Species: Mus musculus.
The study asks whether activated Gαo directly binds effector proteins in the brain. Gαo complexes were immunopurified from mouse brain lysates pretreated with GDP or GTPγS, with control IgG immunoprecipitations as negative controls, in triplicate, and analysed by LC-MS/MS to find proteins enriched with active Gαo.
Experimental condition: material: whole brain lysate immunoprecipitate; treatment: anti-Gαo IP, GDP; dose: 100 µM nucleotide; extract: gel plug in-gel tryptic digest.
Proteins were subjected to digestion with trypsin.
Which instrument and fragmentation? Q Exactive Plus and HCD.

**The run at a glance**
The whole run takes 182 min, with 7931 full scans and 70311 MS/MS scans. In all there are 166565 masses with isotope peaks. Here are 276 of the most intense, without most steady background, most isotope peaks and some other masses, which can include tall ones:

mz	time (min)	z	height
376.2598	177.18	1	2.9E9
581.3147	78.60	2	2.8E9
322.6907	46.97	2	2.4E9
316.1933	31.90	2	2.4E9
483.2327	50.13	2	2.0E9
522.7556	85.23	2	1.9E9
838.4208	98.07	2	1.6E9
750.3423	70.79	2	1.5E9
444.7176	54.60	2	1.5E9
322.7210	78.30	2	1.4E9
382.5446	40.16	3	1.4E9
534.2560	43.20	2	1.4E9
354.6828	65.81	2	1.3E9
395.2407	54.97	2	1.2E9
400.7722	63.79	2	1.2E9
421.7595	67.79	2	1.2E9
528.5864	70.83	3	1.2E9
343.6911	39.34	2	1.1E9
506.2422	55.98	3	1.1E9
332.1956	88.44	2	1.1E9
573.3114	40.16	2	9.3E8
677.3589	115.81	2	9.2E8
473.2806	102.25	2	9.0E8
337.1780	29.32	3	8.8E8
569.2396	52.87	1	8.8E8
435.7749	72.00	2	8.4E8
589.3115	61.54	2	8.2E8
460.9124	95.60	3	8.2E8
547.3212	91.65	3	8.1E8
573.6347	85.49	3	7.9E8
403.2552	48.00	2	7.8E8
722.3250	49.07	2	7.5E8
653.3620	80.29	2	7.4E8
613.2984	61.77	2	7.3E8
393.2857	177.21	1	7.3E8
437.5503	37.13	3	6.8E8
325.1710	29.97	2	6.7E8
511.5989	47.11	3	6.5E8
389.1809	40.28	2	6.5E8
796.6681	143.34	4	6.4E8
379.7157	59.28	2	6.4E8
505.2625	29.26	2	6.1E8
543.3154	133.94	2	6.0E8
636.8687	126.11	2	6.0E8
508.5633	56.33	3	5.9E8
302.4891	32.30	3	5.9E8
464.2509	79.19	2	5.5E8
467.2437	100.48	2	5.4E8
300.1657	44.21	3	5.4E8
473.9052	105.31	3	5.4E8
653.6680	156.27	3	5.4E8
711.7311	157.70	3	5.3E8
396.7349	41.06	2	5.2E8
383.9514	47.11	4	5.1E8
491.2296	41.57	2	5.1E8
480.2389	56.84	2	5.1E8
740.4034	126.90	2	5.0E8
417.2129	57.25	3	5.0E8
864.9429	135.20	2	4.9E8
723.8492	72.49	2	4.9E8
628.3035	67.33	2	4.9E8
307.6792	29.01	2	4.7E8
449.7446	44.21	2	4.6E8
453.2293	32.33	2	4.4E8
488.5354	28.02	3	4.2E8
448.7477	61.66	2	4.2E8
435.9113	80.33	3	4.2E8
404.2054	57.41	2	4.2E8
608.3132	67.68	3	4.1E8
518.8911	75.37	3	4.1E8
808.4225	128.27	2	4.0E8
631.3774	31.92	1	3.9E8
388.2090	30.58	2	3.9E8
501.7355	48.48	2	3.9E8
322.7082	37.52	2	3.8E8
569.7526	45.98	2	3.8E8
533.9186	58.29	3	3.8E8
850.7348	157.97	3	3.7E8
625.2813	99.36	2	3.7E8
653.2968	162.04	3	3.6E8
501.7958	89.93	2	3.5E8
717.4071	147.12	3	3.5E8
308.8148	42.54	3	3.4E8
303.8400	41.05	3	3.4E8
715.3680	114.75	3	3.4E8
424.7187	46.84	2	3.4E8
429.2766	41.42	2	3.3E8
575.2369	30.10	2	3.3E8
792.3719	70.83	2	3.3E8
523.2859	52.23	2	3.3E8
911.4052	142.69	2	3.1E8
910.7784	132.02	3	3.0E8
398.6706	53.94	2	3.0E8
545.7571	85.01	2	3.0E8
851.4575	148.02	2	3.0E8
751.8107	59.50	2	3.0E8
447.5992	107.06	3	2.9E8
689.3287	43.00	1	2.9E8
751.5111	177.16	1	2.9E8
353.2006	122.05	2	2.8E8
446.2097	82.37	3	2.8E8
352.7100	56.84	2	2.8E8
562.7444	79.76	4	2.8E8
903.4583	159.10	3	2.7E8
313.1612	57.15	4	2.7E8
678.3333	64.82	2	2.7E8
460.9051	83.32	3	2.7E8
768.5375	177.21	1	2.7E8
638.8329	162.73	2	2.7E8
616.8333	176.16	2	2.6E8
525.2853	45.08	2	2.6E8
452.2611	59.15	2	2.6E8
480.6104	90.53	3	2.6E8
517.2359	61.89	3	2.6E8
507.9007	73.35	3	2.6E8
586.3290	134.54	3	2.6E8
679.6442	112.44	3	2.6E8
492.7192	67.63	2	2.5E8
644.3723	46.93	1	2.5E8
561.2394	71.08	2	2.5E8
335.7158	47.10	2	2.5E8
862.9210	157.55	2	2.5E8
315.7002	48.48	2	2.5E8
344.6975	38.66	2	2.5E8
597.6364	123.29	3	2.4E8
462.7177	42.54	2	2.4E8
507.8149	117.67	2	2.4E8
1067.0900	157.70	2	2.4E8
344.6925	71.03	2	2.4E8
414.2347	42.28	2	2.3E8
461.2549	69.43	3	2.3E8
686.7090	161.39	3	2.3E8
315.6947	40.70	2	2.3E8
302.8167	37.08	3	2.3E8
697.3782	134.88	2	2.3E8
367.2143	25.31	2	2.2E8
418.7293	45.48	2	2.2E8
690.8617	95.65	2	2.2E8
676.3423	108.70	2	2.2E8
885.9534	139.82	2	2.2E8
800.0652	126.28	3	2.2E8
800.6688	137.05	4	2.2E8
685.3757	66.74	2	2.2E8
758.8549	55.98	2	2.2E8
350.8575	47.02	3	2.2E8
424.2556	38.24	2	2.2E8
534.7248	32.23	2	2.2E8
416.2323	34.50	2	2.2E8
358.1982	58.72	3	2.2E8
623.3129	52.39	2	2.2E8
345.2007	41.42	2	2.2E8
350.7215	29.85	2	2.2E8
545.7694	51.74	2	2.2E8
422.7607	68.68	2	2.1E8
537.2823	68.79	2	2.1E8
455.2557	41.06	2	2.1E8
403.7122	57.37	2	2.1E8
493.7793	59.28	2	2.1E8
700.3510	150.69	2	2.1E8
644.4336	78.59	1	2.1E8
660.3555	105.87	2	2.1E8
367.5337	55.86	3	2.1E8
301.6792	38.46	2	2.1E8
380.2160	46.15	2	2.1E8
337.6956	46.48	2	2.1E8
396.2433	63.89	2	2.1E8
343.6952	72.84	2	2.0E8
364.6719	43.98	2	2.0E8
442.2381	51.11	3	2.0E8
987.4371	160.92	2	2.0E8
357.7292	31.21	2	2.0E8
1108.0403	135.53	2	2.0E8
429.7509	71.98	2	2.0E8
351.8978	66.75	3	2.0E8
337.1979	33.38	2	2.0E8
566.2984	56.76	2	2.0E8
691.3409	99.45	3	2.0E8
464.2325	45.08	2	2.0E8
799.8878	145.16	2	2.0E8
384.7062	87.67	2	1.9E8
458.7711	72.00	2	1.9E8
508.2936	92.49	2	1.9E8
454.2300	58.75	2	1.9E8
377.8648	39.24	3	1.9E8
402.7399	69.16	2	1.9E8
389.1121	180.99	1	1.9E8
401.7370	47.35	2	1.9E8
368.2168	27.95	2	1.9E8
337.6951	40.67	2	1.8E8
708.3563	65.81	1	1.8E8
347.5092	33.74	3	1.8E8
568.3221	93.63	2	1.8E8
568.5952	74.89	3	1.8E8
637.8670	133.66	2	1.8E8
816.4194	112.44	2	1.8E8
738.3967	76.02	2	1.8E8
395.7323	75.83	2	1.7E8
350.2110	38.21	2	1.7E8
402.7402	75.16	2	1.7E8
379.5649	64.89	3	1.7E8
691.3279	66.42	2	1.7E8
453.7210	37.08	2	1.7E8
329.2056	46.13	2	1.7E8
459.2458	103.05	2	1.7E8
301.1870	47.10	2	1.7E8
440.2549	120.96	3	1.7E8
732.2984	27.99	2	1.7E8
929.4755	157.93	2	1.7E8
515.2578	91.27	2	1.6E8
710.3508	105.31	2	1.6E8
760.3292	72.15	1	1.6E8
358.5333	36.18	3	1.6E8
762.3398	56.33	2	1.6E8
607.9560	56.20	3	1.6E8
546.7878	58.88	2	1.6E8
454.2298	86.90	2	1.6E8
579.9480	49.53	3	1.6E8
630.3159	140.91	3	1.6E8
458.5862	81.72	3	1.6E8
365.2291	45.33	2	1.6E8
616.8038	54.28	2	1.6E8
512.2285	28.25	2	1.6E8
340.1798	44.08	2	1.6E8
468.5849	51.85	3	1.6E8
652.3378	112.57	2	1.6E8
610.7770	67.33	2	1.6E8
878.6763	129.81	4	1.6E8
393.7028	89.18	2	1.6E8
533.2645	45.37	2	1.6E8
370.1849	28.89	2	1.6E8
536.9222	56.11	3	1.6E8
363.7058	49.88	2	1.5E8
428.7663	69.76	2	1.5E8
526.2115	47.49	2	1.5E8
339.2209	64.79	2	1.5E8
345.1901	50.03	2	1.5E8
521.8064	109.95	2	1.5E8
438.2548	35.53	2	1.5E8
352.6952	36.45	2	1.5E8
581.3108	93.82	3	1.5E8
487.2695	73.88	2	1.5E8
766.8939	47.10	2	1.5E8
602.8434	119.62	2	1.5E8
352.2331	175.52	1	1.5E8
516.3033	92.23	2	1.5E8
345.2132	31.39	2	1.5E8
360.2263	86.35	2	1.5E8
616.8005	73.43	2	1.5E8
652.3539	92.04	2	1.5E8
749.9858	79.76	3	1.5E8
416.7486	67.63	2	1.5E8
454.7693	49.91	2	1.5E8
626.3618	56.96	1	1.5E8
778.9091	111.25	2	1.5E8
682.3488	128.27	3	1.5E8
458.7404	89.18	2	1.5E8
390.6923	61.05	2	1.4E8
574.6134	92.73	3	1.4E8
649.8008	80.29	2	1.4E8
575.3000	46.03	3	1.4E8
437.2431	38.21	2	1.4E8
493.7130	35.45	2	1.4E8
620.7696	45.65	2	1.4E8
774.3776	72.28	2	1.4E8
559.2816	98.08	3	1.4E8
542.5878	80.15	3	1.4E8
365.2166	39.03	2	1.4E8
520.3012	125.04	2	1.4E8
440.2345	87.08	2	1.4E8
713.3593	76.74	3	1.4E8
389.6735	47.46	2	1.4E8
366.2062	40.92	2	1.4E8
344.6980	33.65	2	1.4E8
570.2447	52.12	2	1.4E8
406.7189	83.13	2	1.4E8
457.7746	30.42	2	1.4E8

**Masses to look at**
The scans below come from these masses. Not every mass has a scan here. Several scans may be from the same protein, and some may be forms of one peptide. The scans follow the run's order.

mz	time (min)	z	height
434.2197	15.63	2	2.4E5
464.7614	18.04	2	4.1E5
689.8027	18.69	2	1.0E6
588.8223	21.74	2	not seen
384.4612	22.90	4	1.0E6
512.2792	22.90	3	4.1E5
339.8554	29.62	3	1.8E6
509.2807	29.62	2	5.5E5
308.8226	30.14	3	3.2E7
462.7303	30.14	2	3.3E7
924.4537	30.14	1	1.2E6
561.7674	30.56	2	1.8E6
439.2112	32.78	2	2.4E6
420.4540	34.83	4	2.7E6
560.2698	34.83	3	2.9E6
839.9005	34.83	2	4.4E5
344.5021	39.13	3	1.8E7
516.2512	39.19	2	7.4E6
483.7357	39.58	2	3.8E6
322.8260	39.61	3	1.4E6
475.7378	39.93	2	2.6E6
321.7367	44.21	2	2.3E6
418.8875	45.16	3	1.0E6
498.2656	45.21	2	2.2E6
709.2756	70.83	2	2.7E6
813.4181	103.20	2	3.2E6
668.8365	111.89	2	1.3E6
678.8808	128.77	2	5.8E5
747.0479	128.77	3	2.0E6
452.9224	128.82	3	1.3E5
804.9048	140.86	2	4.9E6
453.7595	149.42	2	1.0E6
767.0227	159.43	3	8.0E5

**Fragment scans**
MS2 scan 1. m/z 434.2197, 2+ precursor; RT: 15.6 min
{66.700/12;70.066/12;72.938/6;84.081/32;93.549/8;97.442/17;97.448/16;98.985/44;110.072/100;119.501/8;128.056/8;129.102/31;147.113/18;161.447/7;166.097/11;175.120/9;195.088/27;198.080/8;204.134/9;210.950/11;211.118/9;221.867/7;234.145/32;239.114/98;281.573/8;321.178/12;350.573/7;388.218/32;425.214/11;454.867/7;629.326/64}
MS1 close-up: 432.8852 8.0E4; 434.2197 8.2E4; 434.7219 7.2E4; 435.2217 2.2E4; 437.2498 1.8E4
Putative IDs:
- HTPGSPSGK, 95%
What each peak is: 147.113 (y1), 204.134 (y2), 388.218 (y4), 629.326 (y7), 239.114 (b2), 129.102 (y1-H2O), 211.118 (a2), 425.214 (prec-H2O++), 70.066 (immonium P), 84.081 (immonium K-NH3), 110.072 (immonium H)

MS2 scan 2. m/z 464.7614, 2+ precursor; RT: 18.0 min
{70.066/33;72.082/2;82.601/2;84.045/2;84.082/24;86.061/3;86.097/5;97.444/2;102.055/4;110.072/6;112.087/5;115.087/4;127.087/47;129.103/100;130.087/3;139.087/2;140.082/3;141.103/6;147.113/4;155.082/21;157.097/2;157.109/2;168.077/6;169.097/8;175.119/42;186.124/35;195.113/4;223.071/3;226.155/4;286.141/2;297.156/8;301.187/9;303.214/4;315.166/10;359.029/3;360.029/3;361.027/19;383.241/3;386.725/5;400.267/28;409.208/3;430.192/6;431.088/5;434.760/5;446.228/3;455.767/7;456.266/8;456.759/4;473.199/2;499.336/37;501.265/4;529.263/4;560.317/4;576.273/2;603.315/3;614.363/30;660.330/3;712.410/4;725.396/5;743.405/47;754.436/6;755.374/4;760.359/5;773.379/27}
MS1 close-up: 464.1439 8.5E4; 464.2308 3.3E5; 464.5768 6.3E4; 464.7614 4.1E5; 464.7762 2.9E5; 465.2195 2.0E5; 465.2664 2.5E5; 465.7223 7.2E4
Putative IDs:
- GKEDVPKR, 90%
What each peak is: 175.119 (y1), 303.214 (y2), 400.267 (y3), 499.336 (y4), 614.363 (y5), 743.405 (y6), 186.124 (b2), 315.166 (b3), 430.192 (b4), 529.263 (b5), 157.109 (y1-H2O), 383.241 (y3-NH3), 725.396 (y6-H2O), 169.097 (b2-NH3), 297.156 (b3-H2O), 501.265 (a5), 226.155 (internal PK), 70.066 (immonium P), 72.082 (immonium V), 84.045 (immonium E-H2O), 84.082 (immonium K-NH3), 102.055 (immonium E), 112.087 (immonium R-NH3)

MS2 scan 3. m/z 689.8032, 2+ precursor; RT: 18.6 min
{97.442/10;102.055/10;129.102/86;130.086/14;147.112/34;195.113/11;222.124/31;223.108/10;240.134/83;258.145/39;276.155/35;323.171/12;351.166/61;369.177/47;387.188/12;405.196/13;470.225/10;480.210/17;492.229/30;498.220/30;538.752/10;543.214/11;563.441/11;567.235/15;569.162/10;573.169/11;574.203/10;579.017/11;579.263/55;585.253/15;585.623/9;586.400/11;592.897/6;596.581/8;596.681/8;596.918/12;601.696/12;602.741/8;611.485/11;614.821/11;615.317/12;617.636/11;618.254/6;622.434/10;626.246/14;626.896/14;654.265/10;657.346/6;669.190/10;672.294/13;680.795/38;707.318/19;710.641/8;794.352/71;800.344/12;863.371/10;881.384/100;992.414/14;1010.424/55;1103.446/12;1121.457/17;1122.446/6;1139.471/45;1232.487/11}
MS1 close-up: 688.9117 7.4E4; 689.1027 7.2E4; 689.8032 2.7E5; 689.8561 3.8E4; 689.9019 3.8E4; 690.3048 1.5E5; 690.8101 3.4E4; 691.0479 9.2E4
Putative IDs:
- [Gln->pyro-Glu]-QKEESSQSSEEK, 99%
What each peak is: 147.112 (y1), 276.155 (y2), 405.196 (y3), 492.229 (y4), 579.263 (y5), 707.318 (y6), 794.352 (y7), 881.384 (y8), 1010.424 (y9), 1139.471 (y10), 240.134 (b2), 369.177 (b3), 498.220 (b4), 585.253 (b5), 800.344 (b7), 1103.446 (b10), 1232.487 (b11), 129.102 (y1-H2O), 130.086 (y1-NH3), 258.145 (y2-H2O), 387.188 (y3-H2O), 863.371 (y8-H2O), 992.414 (y9-H2O), 1121.457 (y10-H2O), 1122.446 (y10-NH3), 222.124 (b2-H2O), 223.108 (b2-NH3), 351.166 (b3-H2O), 480.210 (b4-H2O), 567.235 (b5-H2O), 654.265 (b6-H2O), 470.225 (a4), 680.795 (prec-H2O++), 102.055 (immonium E)

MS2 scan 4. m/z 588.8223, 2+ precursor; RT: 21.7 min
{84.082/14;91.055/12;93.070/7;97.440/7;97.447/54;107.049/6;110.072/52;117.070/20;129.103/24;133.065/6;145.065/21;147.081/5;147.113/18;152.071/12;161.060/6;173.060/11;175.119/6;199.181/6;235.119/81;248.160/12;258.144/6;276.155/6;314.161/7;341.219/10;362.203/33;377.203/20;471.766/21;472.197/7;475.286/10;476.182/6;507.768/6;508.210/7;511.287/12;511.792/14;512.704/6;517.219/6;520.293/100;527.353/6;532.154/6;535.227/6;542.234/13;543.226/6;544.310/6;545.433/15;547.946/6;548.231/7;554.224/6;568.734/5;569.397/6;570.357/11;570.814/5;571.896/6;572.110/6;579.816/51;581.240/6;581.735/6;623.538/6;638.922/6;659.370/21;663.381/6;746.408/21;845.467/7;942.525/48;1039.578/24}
Putative IDs:
- HPPVSPGKTEK, 99%
What each peak is: 147.113 (y1), 276.155 (y2), 377.203 (y3), 659.370 (y6), 746.408 (y7), 845.467 (y8), 942.525 (y9), 471.766 (y9++), 1039.578 (y10), 520.293 (y10++), 235.119 (b2), 129.103 (y1-H2O), 258.144 (y2-H2O), 544.310 (y5-H2O), 511.287 (y10-H2O++), 314.161 (b3-H2O), 579.816 (prec-H2O++), 84.082 (immonium K-NH3), 110.072 (immonium H), 511.792 (y10-H2O++ 13C)

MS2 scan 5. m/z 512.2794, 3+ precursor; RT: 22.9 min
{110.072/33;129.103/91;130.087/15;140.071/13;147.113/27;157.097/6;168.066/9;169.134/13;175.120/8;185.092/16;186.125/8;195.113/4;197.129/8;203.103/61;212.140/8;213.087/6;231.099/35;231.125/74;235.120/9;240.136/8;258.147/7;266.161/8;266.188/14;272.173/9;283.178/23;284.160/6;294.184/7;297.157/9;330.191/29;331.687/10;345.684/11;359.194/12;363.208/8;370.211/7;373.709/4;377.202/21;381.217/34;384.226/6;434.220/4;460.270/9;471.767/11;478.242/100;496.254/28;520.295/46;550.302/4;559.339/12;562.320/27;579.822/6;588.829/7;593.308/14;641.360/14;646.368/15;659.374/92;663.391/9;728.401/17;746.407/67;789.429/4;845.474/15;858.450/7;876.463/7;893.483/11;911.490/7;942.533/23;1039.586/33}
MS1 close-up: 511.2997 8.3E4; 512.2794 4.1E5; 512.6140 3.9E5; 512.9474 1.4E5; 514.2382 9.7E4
Compared with scan 4, the neutral mass is about 358.19 Da heavier. The peaks in common include that scan's y3, y6, y7, y8, y9, y9++, y10 and y10++. Shifted by that mass: scan 4's b2 to 593.308 (b5 here).
Putative IDs:
- TEKHPPVSPGKTEK, 99%
What each peak is: 147.113 (y1), 377.202 (y3), 562.320 (y5), 659.374 (y6), 330.191 (y6++), 746.407 (y7), 373.709 (y7++), 845.474 (y8), 942.533 (y9), 471.767 (y9++), 1039.586 (y10), 520.295 (y10++), 588.829 (y11++), 231.099 (b2), 359.194 (b3), 496.254 (b4), 593.308 (b5), 297.157 (b5++), 345.684 (b6++), 789.429 (b7), 876.463 (b8), 579.822 (b11++), 129.103 (y1-H2O), 130.087 (y1-NH3), 258.147 (y2-H2O), 641.360 (y6-H2O), 728.401 (y7-H2O), 213.087 (b2-H2O), 478.242 (b4-H2O), 858.450 (b8-H2O), 203.103 (a2), 157.097 (internal SP-CO), 169.134 (internal PV-CO), 185.092 (internal SP), 186.125 (internal GK), 195.113 (internal PP), 197.129 (internal PV), 235.120 (internal HP), 266.161 (internal KH), 283.178 (internal PGK), 284.160 (internal PVS), 294.184 (internal PPV), 370.211 (internal SPGK), 381.217 (internal PPVS), 384.226 (internal PGKT), 460.270 (internal KHPP), 110.072 (immonium H)

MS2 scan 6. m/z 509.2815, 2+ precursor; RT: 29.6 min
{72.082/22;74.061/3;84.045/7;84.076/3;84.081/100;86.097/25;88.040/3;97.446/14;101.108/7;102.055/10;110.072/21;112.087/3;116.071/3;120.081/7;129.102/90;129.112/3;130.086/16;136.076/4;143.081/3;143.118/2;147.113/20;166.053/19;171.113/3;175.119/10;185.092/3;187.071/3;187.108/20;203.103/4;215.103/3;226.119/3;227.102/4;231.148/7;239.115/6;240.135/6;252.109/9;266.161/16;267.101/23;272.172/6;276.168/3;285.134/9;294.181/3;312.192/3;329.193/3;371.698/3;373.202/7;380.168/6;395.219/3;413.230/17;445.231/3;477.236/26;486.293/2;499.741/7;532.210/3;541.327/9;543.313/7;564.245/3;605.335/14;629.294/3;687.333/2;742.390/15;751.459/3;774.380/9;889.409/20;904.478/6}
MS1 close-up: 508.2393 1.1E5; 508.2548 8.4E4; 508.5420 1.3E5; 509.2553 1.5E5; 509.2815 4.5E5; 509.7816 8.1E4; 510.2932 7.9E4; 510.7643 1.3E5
Putative IDs:
- KFHKPITM[Oxidation], 99%
What each peak is: 166.053 (y1), 267.101 (y2), 477.236 (y4), 605.335 (y5), 742.390 (y6), 371.698 (y6++), 445.231 (y7++), 276.168 (b2), 413.230 (b3), 541.327 (b4), 751.459 (b6), 102.055 (y1-CH4SO), 203.103 (y2-CH4SO), 395.219 (b3-H2O), 101.108 (a1), 294.181 (internal PIT-H2O), 312.192 (internal PIT), 74.061 (immonium T), 84.081 (immonium K-NH3), 86.097 (immonium L/I), 110.072 (immonium H), 120.081 (immonium F)

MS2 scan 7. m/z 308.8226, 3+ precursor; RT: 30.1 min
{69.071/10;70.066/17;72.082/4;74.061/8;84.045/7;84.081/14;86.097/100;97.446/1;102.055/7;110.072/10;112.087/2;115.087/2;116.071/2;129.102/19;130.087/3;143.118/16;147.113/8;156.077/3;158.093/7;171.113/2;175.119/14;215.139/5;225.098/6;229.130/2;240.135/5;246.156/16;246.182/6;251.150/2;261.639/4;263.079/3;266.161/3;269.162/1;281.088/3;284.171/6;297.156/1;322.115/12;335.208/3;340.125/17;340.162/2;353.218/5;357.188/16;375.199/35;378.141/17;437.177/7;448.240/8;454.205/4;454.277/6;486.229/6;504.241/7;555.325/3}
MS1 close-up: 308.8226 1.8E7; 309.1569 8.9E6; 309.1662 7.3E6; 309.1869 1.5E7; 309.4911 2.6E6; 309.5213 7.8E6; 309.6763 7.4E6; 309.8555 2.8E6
Putative IDs:
- SHDPIEAR, 99%
What each peak is: 175.119 (y1), 246.156 (y2), 375.199 (y3), 225.098 (b2), 340.125 (b3), 437.177 (b4), 158.093 (y1-NH3), 229.130 (y2-NH3), 357.188 (y3-H2O), 322.115 (b3-H2O), 70.066 (immonium P), 84.045 (immonium E-H2O), 86.097 (immonium L/I), 102.055 (immonium E), 110.072 (immonium H), 112.087 (immonium R-NH3)

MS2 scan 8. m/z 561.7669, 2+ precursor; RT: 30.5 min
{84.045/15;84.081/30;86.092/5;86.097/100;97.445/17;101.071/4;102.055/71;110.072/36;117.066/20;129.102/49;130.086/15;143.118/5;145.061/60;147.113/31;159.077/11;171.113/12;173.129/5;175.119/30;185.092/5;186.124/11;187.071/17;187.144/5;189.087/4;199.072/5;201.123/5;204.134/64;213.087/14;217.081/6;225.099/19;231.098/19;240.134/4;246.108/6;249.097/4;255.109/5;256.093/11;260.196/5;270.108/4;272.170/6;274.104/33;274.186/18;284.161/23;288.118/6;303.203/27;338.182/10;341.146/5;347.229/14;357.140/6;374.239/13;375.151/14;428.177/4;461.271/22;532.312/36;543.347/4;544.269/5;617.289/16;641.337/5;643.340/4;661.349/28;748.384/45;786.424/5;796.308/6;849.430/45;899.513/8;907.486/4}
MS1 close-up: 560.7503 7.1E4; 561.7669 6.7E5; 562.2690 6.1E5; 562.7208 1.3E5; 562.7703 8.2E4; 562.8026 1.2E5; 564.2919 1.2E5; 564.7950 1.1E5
Putative IDs:
- SGETSQ[Deamidated]ASAVGK, 99%
What each peak is: 147.113 (y1), 204.134 (y2), 303.203 (y3), 374.239 (y4), 461.271 (y5), 532.312 (y6), 661.349 (y7), 748.384 (y8), 849.430 (y9), 145.061 (b2), 274.104 (b3), 375.151 (b4), 129.102 (y1-H2O), 130.086 (y1-NH3), 186.124 (y2-H2O), 643.340 (y7-H2O), 256.093 (b3-H2O), 357.140 (b4-H2O), 117.066 (a2), 246.108 (a3), 143.118 (internal AV-CO), 159.077 (internal AS), 171.113 (internal AV), 187.071 (internal GE), 189.087 (internal TS), 199.072 (internal SQ[Deamidated]-H2O), 213.087 (internal ET-H2O), 217.081 (internal SQ[Deamidated]), 231.098 (internal ET), 270.108 (internal GET-H2O), 288.118 (internal GET), 84.045 (immonium E-H2O), 84.081 (immonium K-NH3), 102.055 (immonium E)

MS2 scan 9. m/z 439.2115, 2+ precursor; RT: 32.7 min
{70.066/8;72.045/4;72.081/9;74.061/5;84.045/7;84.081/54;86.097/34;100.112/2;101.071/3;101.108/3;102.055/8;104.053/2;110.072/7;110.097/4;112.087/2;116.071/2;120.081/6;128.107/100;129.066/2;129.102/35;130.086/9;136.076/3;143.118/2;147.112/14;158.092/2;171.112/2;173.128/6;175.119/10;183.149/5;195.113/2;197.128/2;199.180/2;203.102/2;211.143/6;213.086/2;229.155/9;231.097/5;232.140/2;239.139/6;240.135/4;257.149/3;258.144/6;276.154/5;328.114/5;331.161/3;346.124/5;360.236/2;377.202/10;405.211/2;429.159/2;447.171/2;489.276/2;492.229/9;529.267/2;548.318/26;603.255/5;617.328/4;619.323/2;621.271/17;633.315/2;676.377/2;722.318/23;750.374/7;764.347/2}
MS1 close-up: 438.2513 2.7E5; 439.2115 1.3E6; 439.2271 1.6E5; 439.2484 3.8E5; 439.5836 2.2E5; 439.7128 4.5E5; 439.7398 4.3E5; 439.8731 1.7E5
Putative IDs:
- [Acetyl]-LTEDTEK, 90%
What each peak is: 147.112 (y1), 276.154 (y2), 377.202 (y3), 492.229 (y4), 621.271 (y5), 722.318 (y6), 257.149 (b2), 129.102 (y1-H2O), 130.086 (y1-NH3), 258.144 (y2-H2O), 603.255 (y5-H2O), 239.139 (b2-H2O), 128.107 (a1), 229.155 (a2), 203.102 (internal TE-CO), 213.086 (internal TE-H2O), 231.097 (internal TE), 328.114 (internal TED-H2O), 346.124 (internal TED), 447.171 (internal TEDT), 74.061 (immonium T), 84.045 (immonium E-H2O), 84.081 (immonium K-NH3), 86.097 (immonium L/I), 101.108 (immonium K), 102.055 (immonium E)

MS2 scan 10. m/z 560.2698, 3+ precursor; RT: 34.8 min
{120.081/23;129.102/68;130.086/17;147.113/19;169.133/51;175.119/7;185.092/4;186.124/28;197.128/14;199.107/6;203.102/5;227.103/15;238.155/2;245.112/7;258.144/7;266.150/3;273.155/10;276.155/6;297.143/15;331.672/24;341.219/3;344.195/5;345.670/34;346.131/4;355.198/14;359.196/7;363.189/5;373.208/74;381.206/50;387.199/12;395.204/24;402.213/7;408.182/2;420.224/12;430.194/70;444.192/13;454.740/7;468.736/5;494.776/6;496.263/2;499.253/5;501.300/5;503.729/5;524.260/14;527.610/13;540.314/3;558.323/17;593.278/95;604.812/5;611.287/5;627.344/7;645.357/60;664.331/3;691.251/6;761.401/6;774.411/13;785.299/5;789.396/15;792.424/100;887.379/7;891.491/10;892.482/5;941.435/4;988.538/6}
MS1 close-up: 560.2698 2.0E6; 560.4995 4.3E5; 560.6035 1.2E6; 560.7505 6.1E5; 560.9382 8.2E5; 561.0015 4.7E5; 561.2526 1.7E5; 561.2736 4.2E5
Putative IDs:
- TERHS[Phospho]PVFSGKPEK, 99%
What each peak is: 147.113 (y1), 276.155 (y2), 373.208 (y3), 501.300 (y4), 558.323 (y5), 645.357 (y6), 792.424 (y7), 891.491 (y8), 988.538 (y9), 494.776 (y9++), 387.199 (b3), 524.260 (b4), 691.251 (b5), 346.131 (b5++), 887.379 (b7), 444.192 (b7++), 129.102 (y1-H2O), 130.086 (y1-NH3), 258.144 (y2-H2O), 355.198 (y3-H2O), 540.314 (y5-H2O), 627.344 (y6-H2O), 774.411 (y7-H2O), 593.278 (b5-H3PO4), 297.143 (b5-H3PO4++), 345.670 (b6-H3PO4++), 789.396 (b7-H3PO4), 395.204 (b7-H3PO4++), 468.736 (b8-H3PO4++), 604.812 (b11-H3PO4++), 203.102 (a2), 496.263 (a4), 527.610 (prec-H3PO4+++), 169.133 (internal PV-CO), 186.124 (internal GK), 197.128 (internal PV), 199.107 (internal PE-CO), 227.103 (internal PE), 273.155 (internal SGK), 344.195 (internal PVF), 420.224 (internal FSGK), 120.081 (immonium F)

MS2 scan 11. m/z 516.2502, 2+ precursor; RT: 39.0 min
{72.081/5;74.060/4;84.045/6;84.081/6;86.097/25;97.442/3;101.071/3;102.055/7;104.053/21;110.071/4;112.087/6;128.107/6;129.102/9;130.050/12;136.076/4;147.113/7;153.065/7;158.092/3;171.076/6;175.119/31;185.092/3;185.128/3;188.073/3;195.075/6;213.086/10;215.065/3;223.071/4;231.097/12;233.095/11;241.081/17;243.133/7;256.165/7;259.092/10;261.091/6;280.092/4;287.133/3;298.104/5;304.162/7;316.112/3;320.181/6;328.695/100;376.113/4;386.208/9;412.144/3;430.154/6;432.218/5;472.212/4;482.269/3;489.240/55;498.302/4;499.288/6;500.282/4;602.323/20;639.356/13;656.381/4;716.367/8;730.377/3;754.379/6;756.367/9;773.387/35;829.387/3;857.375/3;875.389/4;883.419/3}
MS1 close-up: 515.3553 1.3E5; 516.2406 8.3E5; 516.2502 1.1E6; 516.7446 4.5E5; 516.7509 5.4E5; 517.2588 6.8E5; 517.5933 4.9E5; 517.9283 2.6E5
Putative IDs:
- MEDPVRER, 90%
What each peak is: 175.119 (y1), 304.162 (y2), 656.381 (y5), 328.695 (y5++), 386.208 (y6++), 261.091 (b2), 376.113 (b3), 857.375 (b7), 158.092 (y1-NH3), 287.133 (y2-NH3), 639.356 (y5-NH3), 320.181 (y5-NH3++), 754.379 (y6-NH3), 883.419 (y7-NH3), 233.095 (a2), 829.387 (a7), 482.269 (internal PVRE), 72.081 (immonium V), 84.045 (immonium E-H2O), 102.055 (immonium E), 104.053 (immonium M), 112.087 (immonium R-NH3)

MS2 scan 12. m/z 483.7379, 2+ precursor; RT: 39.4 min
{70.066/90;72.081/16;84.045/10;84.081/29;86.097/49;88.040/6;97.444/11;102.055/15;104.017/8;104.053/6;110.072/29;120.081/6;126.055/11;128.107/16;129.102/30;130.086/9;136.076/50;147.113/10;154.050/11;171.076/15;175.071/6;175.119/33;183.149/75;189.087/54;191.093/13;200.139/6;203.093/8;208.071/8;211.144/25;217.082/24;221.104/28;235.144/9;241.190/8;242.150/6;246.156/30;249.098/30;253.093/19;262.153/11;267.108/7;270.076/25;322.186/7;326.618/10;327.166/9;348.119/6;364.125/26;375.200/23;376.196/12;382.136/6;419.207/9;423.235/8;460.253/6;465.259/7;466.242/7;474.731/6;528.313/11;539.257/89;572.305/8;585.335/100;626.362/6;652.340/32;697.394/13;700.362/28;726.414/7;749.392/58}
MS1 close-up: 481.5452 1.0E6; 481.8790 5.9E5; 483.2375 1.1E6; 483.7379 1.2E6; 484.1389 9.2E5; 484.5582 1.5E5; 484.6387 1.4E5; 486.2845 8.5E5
Relative to scan 7, this peptide measures about 42.02 Da heavier. Shared peaks include scan 7's y1, y2 and y3. Moved by the same mass: scan 7's b2 to 267.108, b3 to 382.136.
Putative IDs:
- [Acetyl]-SHDPIEAR, 90%
What each peak is: 175.119 (y1), 246.156 (y2), 375.200 (y3), 585.335 (y5), 700.362 (y6), 267.108 (b2), 382.136 (b3), 249.098 (b2-H2O), 364.125 (b3-H2O), 102.055 (a1), 474.731 (prec-H2O++), 70.066 (immonium P), 84.045 (immonium E-H2O), 86.097 (immonium L/I), 88.040 (immonium D), 110.072 (immonium H)

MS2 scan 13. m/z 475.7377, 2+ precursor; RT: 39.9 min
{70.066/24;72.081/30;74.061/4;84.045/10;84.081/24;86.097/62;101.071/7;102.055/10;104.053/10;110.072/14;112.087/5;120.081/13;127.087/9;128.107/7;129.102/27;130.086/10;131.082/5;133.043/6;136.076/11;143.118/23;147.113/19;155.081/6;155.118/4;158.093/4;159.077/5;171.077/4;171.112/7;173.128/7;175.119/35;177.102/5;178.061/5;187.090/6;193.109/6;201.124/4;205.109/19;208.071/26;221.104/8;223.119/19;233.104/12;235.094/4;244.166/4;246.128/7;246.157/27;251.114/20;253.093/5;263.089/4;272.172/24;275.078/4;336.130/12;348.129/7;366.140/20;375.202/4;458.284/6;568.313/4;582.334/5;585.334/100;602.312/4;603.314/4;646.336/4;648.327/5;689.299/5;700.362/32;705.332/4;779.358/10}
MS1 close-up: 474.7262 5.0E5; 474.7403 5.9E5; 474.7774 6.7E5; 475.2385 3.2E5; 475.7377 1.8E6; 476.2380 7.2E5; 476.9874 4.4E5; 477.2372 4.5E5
Against scan 7, the neutral mass is about 26.01 Da heavier. Recurring here: that scan's y1, y2 and y3. Shifted by that mass: that scan's b2 to 251.114, b3 to 366.140.
Putative IDs:
- [Delta:H(2)C(2)]-SHDPIEAR, 85%
What each peak is: 175.119 (y1), 246.157 (y2), 375.202 (y3), 585.334 (y5), 700.362 (y6), 251.114 (b2), 366.140 (b3), 158.093 (y1-NH3), 568.313 (y5-NH3), 233.104 (b2-H2O), 348.129 (b3-H2O), 223.119 (a2), 253.093 (internal HD), 70.066 (immonium P), 84.045 (immonium E-H2O), 86.097 (immonium L/I), 102.055 (immonium E), 110.072 (immonium H), 112.087 (immonium R-NH3)

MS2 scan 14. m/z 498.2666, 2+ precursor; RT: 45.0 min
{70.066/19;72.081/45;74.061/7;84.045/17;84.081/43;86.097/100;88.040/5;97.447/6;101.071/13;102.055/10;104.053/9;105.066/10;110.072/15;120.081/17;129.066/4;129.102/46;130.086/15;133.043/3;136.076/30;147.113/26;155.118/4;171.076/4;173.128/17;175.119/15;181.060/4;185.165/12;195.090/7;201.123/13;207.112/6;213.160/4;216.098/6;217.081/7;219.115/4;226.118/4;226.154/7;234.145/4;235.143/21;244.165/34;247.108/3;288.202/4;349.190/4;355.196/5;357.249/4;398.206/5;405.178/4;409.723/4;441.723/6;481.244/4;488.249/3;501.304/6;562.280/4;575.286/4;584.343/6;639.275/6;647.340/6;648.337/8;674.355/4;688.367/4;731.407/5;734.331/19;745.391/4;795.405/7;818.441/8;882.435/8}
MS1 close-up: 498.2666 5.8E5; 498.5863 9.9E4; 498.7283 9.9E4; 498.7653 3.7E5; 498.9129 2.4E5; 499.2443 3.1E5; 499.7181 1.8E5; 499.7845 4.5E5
Putative IDs:
- LSFM[Oxidation]KEPK, 99%
What each peak is: 147.113 (y1), 244.165 (y2), 501.304 (y4), 648.337 (y5), 795.405 (y6), 398.206 (y6++), 882.435 (y7), 441.723 (y7++), 201.123 (b2), 129.102 (y1-H2O), 130.086 (y1-NH3), 226.154 (y2-H2O), 355.196 (y3-H2O), 584.343 (y5-CH4SO), 731.407 (y6-CH4SO), 818.441 (y7-CH4SO), 409.723 (y7-CH4SO++), 688.367 (b6-CH4SO), 173.128 (a2), 405.178 (internal M[Oxidation]KE), 70.066 (immonium P), 84.045 (immonium E-H2O), 84.081 (immonium K-NH3), 86.097 (immonium L/I), 102.055 (immonium E), 104.053 (immonium M), 120.081 (immonium F)

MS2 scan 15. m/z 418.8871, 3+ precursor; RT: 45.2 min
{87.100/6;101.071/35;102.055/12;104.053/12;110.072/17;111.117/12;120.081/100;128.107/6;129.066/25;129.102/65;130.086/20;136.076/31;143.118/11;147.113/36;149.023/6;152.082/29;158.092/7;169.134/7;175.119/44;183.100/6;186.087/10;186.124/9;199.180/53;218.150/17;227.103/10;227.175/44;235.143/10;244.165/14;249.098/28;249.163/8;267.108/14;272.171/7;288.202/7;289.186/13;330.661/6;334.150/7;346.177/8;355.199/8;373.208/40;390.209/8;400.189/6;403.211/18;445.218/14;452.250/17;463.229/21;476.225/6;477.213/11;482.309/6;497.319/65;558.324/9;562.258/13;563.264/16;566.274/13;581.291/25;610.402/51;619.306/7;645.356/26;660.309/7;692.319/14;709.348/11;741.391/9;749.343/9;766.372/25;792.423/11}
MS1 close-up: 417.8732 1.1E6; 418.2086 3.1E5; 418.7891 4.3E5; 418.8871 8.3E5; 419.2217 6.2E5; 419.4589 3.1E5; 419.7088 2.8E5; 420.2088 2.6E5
Against scan 10, the neutral mass is about 424.15 Da lighter. Shared peaks include that scan's y1, y3, y5, y6 and y7. Moved by the same mass: scan 10's b5 to 267.108 (b2 here), b7 to 463.229 (b4 here).
Putative IDs:
- [Acetyl]-HSPVFSGKPEK, 75%
What each peak is: 147.113 (y1), 373.208 (y3), 558.324 (y5), 645.356 (y6), 792.423 (y7), 267.108 (b2), 463.229 (b4), 129.102 (y1-H2O), 130.086 (y1-NH3), 355.199 (y3-H2O), 249.098 (b2-H2O), 445.218 (b4-H2O), 152.082 (a1), 102.055 (immonium E), 110.072 (immonium H), 120.081 (immonium F)

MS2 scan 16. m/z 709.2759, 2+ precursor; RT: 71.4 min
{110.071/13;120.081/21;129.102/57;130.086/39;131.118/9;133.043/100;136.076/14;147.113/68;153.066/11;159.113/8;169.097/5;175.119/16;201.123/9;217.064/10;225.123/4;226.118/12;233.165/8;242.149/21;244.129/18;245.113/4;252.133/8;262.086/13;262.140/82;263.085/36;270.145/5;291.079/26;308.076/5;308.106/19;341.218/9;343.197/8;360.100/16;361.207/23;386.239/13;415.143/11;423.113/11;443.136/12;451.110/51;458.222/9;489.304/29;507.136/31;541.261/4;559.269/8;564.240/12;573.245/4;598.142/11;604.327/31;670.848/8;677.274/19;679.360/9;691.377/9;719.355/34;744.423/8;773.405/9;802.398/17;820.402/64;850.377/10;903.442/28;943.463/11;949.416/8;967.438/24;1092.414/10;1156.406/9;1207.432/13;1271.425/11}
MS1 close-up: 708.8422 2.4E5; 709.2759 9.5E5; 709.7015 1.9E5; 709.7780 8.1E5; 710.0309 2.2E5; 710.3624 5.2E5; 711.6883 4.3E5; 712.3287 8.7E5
Putative IDs:
- C[Pyro-carbamidomethyl]FC[Carbamidomethyl]M[Oxidation]TDDKVDK, 75%
What each peak is: 147.113 (y1), 262.140 (y2), 361.207 (y3), 489.304 (y4), 604.327 (y5), 719.355 (y6), 820.402 (y7), 967.438 (y8), 564.240 (y9++), 291.079 (b2), 451.110 (b3), 598.142 (b4), 1156.406 (b9), 1271.425 (b10), 129.102 (y1-H2O), 130.086 (y1-NH3), 244.129 (y2-H2O), 245.113 (y2-NH3), 343.197 (y3-H2O), 802.398 (y7-H2O), 903.442 (y8-CH4SO), 1092.414 (b9-CH4SO), 1207.432 (b10-CH4SO), 263.085 (a2), 423.113 (a3), 677.274 (prec-CH4SO++), 308.106 (internal FC[Carbamidomethyl]), 458.222 (internal DDKV), 120.081 (immonium F), 133.043 (immonium C(cam))

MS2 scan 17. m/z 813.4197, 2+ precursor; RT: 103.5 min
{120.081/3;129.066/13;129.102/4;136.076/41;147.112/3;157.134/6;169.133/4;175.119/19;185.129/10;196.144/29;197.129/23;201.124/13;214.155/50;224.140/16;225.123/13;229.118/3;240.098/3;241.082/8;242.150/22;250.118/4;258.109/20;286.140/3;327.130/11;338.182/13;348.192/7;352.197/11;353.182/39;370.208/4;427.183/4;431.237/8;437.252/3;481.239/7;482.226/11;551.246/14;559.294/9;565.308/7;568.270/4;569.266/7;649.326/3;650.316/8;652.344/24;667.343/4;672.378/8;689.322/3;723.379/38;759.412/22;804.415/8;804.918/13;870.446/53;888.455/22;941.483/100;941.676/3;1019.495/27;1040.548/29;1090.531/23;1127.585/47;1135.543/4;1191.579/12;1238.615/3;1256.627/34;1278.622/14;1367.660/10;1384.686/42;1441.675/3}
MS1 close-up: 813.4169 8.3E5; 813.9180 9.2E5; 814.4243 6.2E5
Putative IDs:
- QIQESVAFASQVYR, 99%
What each peak is: 175.119 (y1), 338.182 (y2), 437.252 (y3), 565.308 (y4), 652.344 (y5), 723.379 (y6), 870.446 (y7), 941.483 (y8), 1040.548 (y9), 1127.585 (y10), 1256.627 (y11), 1384.686 (y12), 242.150 (b2), 370.208 (b3), 1238.615 (y11-H2O), 1367.660 (y12-NH3), 224.140 (b2-H2O), 225.123 (b2-NH3), 352.197 (b3-H2O), 353.182 (b3-NH3), 481.239 (b4-H2O), 482.226 (b4-NH3), 568.270 (b5-H2O), 667.343 (b6-H2O), 214.155 (a2), 804.415 (prec-H2O++), 240.098 (internal QE-H2O), 258.109 (internal QE), 120.081 (immonium F), 136.076 (immonium Y), 804.918 (prec-H2O++ 13C)

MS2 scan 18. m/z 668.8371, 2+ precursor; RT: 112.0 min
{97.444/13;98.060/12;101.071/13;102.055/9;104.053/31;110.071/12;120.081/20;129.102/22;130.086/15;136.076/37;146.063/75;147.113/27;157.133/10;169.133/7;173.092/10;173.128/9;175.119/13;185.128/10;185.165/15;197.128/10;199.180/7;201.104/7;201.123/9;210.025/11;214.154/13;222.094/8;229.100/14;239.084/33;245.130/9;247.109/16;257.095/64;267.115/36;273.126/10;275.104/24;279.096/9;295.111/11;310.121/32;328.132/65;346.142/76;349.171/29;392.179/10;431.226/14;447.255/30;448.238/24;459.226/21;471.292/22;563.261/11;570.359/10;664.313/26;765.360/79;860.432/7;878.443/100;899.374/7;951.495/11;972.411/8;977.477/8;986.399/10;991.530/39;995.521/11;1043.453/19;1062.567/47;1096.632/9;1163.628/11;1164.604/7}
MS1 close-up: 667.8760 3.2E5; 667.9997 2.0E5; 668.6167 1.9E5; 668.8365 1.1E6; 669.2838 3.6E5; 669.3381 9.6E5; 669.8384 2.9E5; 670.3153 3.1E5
Putative IDs:
- [Delta:H(2)C(2)]-M[Oxidation]TAILTTDVSDK, 90%
What each peak is: 147.113 (y1), 349.171 (y3), 448.238 (y4), 563.261 (y5), 664.313 (y6), 765.360 (y7), 878.443 (y8), 991.530 (y9), 1062.567 (y10), 275.104 (b2), 346.142 (b3), 459.226 (b4), 129.102 (y1-H2O), 130.086 (y1-NH3), 860.432 (y8-H2O), 257.095 (b2-H2O), 328.132 (b3-H2O), 146.063 (a1), 247.109 (a2), 157.133 (internal AI-CO), 173.092 (internal TA), 185.128 (internal AI), 104.053 (immonium M)

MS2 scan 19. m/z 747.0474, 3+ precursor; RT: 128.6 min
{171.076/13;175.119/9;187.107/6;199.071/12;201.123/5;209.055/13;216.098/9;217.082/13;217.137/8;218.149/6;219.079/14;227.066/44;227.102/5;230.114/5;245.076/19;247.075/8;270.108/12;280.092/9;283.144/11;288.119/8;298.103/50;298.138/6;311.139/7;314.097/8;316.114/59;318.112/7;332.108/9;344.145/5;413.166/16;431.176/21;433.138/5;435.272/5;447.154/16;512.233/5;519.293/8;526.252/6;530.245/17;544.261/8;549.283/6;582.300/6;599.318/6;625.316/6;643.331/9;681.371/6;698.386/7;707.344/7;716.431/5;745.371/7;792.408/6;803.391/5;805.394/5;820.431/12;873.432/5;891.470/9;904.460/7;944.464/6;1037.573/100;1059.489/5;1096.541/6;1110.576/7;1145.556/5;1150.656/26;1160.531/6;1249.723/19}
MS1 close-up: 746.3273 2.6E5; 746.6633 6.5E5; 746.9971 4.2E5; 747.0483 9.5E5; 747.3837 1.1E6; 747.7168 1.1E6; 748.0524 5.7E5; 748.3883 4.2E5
Putative IDs:
- [Acetyl]-DSAMIDDTVVIPSHQVSALAK, 40%
What each peak is: 218.149 (y2), 716.431 (y7), 1037.573 (y10), 519.293 (y10++), 1150.656 (y11), 1249.723 (y12), 245.076 (b2), 316.114 (b3), 447.154 (b4), 201.123 (y2-NH3), 227.066 (b2-H2O), 298.103 (b3-H2O), 217.082 (a2), 288.119 (a3), 187.107 (internal VS), 314.097 (internal DDT-H2O), 332.108 (internal DDT), 344.145 (internal IDD), 431.176 (internal DDTV)

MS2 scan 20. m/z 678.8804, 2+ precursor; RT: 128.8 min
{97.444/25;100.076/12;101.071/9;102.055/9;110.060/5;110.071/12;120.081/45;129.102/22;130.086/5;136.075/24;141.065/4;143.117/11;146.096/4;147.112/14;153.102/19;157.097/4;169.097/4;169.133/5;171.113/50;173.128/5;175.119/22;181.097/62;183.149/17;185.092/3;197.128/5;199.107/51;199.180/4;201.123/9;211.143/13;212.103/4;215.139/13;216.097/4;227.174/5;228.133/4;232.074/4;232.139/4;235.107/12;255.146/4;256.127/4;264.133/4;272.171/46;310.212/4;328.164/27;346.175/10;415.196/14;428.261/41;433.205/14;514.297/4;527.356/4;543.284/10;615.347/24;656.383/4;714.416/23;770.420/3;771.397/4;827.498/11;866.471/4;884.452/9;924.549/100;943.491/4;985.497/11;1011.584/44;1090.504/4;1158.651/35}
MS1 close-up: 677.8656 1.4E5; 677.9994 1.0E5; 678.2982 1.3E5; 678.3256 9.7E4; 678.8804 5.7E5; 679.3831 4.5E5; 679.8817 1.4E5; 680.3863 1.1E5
Putative IDs:
- [Delta:H(2)C(2)]-ATFSPIVTLEPR, 85%
What each peak is: 175.119 (y1), 272.171 (y2), 514.297 (y4), 615.347 (y5), 714.416 (y6), 827.498 (y7), 924.549 (y8), 1011.584 (y9), 1158.651 (y10), 199.107 (b2), 346.175 (b3), 433.205 (b4), 255.146 (y2-NH3), 181.097 (b2-H2O), 328.164 (b3-H2O), 415.196 (b4-H2O), 171.113 (a2), 157.097 (internal SP-CO), 173.128 (internal VT-CO), 183.149 (internal PI-CO), 185.092 (internal SP), 197.128 (internal TL-H2O), 201.123 (internal VT), 211.143 (internal PI), 215.139 (internal TL), 235.107 (internal FS), 310.212 (internal PIV), 102.055 (immonium E), 120.081 (immonium F)

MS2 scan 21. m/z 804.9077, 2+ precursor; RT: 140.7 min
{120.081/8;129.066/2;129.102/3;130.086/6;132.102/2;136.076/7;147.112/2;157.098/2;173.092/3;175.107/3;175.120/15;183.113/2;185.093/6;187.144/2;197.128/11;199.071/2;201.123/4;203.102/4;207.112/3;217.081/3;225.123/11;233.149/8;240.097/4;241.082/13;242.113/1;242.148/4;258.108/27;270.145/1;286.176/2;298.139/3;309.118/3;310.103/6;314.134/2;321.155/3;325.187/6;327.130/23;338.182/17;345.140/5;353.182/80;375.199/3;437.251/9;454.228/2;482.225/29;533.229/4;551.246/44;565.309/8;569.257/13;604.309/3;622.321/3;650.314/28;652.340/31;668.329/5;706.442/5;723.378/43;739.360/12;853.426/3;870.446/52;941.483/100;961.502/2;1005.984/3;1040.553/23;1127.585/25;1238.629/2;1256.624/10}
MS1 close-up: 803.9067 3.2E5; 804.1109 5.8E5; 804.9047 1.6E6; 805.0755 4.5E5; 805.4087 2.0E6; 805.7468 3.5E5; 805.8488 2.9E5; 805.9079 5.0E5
Against scan 17, the neutral mass is about 17.02 Da lighter. Shared peaks include that scan's y4, y5, y6, y7, y8, y9, y10 and y11. Moved by the same mass: that scan's b2 to 225.123, b3 to 353.182.
Putative IDs:
- [Gln->pyro-Glu]-QIQESVAFASQVYR, 99%
What each peak is: 175.120 (y1), 338.182 (y2), 437.251 (y3), 565.309 (y4), 652.340 (y5), 723.378 (y6), 870.446 (y7), 941.483 (y8), 1040.553 (y9), 1127.585 (y10), 1256.624 (y11), 225.123 (b2), 353.182 (b3), 482.225 (b4), 569.257 (b5), 668.329 (b6), 739.360 (b7), 321.155 (y2-NH3), 853.426 (y7-NH3), 207.112 (b2-H2O), 551.246 (b5-H2O), 650.314 (b6-H2O), 197.128 (a2), 325.187 (a3), 454.228 (a4), 199.071 (internal ES-H2O), 217.081 (internal ES), 240.097 (internal QE-H2O), 242.148 (internal IQ), 258.108 (internal QE), 327.130 (internal QES-H2O), 345.140 (internal QES), 120.081 (immonium F), 136.076 (immonium Y)

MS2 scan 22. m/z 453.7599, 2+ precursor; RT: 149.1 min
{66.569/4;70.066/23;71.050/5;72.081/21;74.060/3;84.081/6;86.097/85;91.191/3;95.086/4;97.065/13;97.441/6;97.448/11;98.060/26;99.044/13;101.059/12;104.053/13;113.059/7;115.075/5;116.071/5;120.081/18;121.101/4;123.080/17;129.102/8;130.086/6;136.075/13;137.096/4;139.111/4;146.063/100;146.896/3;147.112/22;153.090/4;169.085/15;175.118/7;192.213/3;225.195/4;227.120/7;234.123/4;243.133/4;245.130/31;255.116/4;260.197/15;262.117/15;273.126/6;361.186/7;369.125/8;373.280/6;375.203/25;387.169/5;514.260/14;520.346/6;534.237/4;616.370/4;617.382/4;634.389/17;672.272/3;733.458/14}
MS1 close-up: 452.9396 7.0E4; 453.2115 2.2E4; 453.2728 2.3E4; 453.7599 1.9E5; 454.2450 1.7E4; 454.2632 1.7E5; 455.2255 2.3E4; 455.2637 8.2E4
Putative IDs:
- [Acetyl]-MVNFLLK, 85%
What each peak is: 147.112 (y1), 260.197 (y2), 373.280 (y3), 520.346 (y4), 634.389 (y5), 733.458 (y6), 273.126 (b2), 387.169 (b3), 534.237 (b4), 129.102 (y1-H2O), 130.086 (y1-NH3), 255.116 (b2-H2O), 146.063 (a1), 245.130 (a2), 234.123 (internal NF-CO), 262.117 (internal NF), 361.186 (internal VNF), 375.203 (internal NFL), 72.081 (immonium V), 84.081 (immonium K-NH3), 86.097 (immonium L/I), 104.053 (immonium M), 120.081 (immonium F)

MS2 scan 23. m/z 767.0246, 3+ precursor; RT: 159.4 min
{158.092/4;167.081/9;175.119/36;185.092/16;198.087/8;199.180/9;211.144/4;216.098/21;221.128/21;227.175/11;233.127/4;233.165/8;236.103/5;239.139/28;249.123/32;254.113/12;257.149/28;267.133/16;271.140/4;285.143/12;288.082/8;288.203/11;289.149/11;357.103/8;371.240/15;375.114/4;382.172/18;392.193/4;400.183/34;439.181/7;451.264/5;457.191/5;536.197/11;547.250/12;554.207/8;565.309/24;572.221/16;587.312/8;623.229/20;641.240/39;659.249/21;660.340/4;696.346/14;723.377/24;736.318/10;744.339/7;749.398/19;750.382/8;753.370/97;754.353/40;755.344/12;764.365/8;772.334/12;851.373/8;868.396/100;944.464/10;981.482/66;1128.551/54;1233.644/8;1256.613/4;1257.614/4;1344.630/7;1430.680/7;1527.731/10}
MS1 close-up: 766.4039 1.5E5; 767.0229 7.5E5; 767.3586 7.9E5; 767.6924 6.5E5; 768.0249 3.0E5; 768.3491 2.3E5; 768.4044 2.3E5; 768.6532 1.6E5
Putative IDs:
- [Acetyl]-ELGDDSLPSSQFLDGMNYLR, 75%
What each peak is: 175.119 (y1), 288.203 (y2), 451.264 (y3), 565.309 (y4), 696.346 (y5), 753.370 (y6), 868.396 (y7), 981.482 (y8), 1128.551 (y9), 1256.613 (y10), 1430.680 (y12), 1527.731 (y13), 764.365 (y13++), 285.143 (b2), 457.191 (b4), 572.221 (b5), 659.249 (b6), 772.334 (b7), 158.092 (y1-NH3), 267.133 (b2-H2O), 439.181 (b4-H2O), 554.207 (b5-H2O), 641.240 (b6-H2O), 851.373 (b8-H2O), 257.149 (a2), 744.339 (a7), 167.081 (internal PS-H2O), 185.092 (internal PS), 198.087 (internal SQ-H2O), 211.144 (internal LP), 216.098 (internal SQ), 288.082 (internal GDD), 375.114 (internal GDDS), 400.183 (internal PSSQ), 547.250 (internal PSSQF), 1257.614 (y10 13C)

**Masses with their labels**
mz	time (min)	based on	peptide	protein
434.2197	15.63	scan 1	HTPGSPSGK	Ank2
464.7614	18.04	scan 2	GKEDVPKR	Ank2
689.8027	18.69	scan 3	[Gln->pyro-Glu]-QKEESSQSSEEK	Ank2
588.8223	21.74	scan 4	HPPVSPGKTEK	Ank2
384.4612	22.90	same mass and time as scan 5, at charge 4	TEKHPPVSPGKTEK	Ank2
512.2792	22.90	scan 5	TEKHPPVSPGKTEK	Ank2
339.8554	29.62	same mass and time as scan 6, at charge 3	KFHKPITM[Oxidation]	Ank2 (or a close relative)
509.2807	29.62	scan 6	KFHKPITM[Oxidation]	Ank2 (or a close relative)
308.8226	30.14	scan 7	SHDPIEAR	Ank2
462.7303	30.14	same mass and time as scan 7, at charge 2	SHDPIEAR	Ank2
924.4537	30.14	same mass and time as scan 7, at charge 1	SHDPIEAR	Ank2
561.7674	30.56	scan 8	SGETSQ[Deamidated]ASAVGK	Ank2
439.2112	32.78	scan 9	[Acetyl]-LTEDTEK	Ank2
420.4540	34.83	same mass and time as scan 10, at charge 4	TERHS[Phospho]PVFSGKPEK	Ank2
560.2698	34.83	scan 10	TERHS[Phospho]PVFSGKPEK	Ank2
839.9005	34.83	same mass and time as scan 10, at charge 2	TERHS[Phospho]PVFSGKPEK	Ank2
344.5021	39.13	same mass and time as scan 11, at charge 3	MEDPVRER	Ank2
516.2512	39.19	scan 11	MEDPVRER	Ank2
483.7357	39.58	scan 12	[Acetyl]-SHDPIEAR	Ank2
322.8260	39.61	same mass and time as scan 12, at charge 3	[Acetyl]-SHDPIEAR	Ank2
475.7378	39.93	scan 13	[Delta:H(2)C(2)]-SHDPIEAR	Ank2
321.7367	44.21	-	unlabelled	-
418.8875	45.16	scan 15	[Acetyl]-HSPVFSGKPEK (uncertain)	Ank2, if the peptide is right
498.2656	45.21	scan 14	LSFM[Oxidation]KEPK	Ank2
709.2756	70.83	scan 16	C[Pyro-carbamidomethyl]FC[Carbamidomethyl]M[Oxidation]TDDKVDK (uncertain)	Ank2, if the peptide is right
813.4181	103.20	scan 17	QIQESVAFASQVYR	Ank2
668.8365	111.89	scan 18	[Delta:H(2)C(2)]-M[Oxidation]TAILTTDVSDK	Ank2
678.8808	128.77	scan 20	[Delta:H(2)C(2)]-ATFSPIVTLEPR	Ank2
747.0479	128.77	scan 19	[Acetyl]-DSAMIDDTVVIPSHQVSALAK (only a guess)	Ank2, if the peptide is right
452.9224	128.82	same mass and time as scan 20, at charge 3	[Delta:H(2)C(2)]-ATFSPIVTLEPR	Ank2
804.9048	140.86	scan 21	[Gln->pyro-Glu]-QIQESVAFASQVYR	Ank2
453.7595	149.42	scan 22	[Acetyl]-MVNFLLK	Ank2
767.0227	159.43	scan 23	[Acetyl]-ELGDDSLPSSQFLDGMNYLR (uncertain)	Ank2, if the peptide is right

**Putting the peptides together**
- Scans 1, 2, 3, 4, 5, 6, 7, 8, 9, 10, 11, 12, 13, 14, 17, 18, 20, 21 and 22: 16 peptides of Ankyrin-2 (Ank2, Q8C8R3). These scans cover residues 743-749, 1181-1192, 1195-1202, 1273-1286, 1303-1310, 1395-1402, 1484-1495, 1628-1639, 1681-1692, 1760-1767, 1824-1837, 1861-1869, 1882-1895, 2043-2050 and 2118-2124 of its 3898 residues. 1 of the peptides could also come from a close relative. Scans 15, 16, 19 and 23 may belong here too.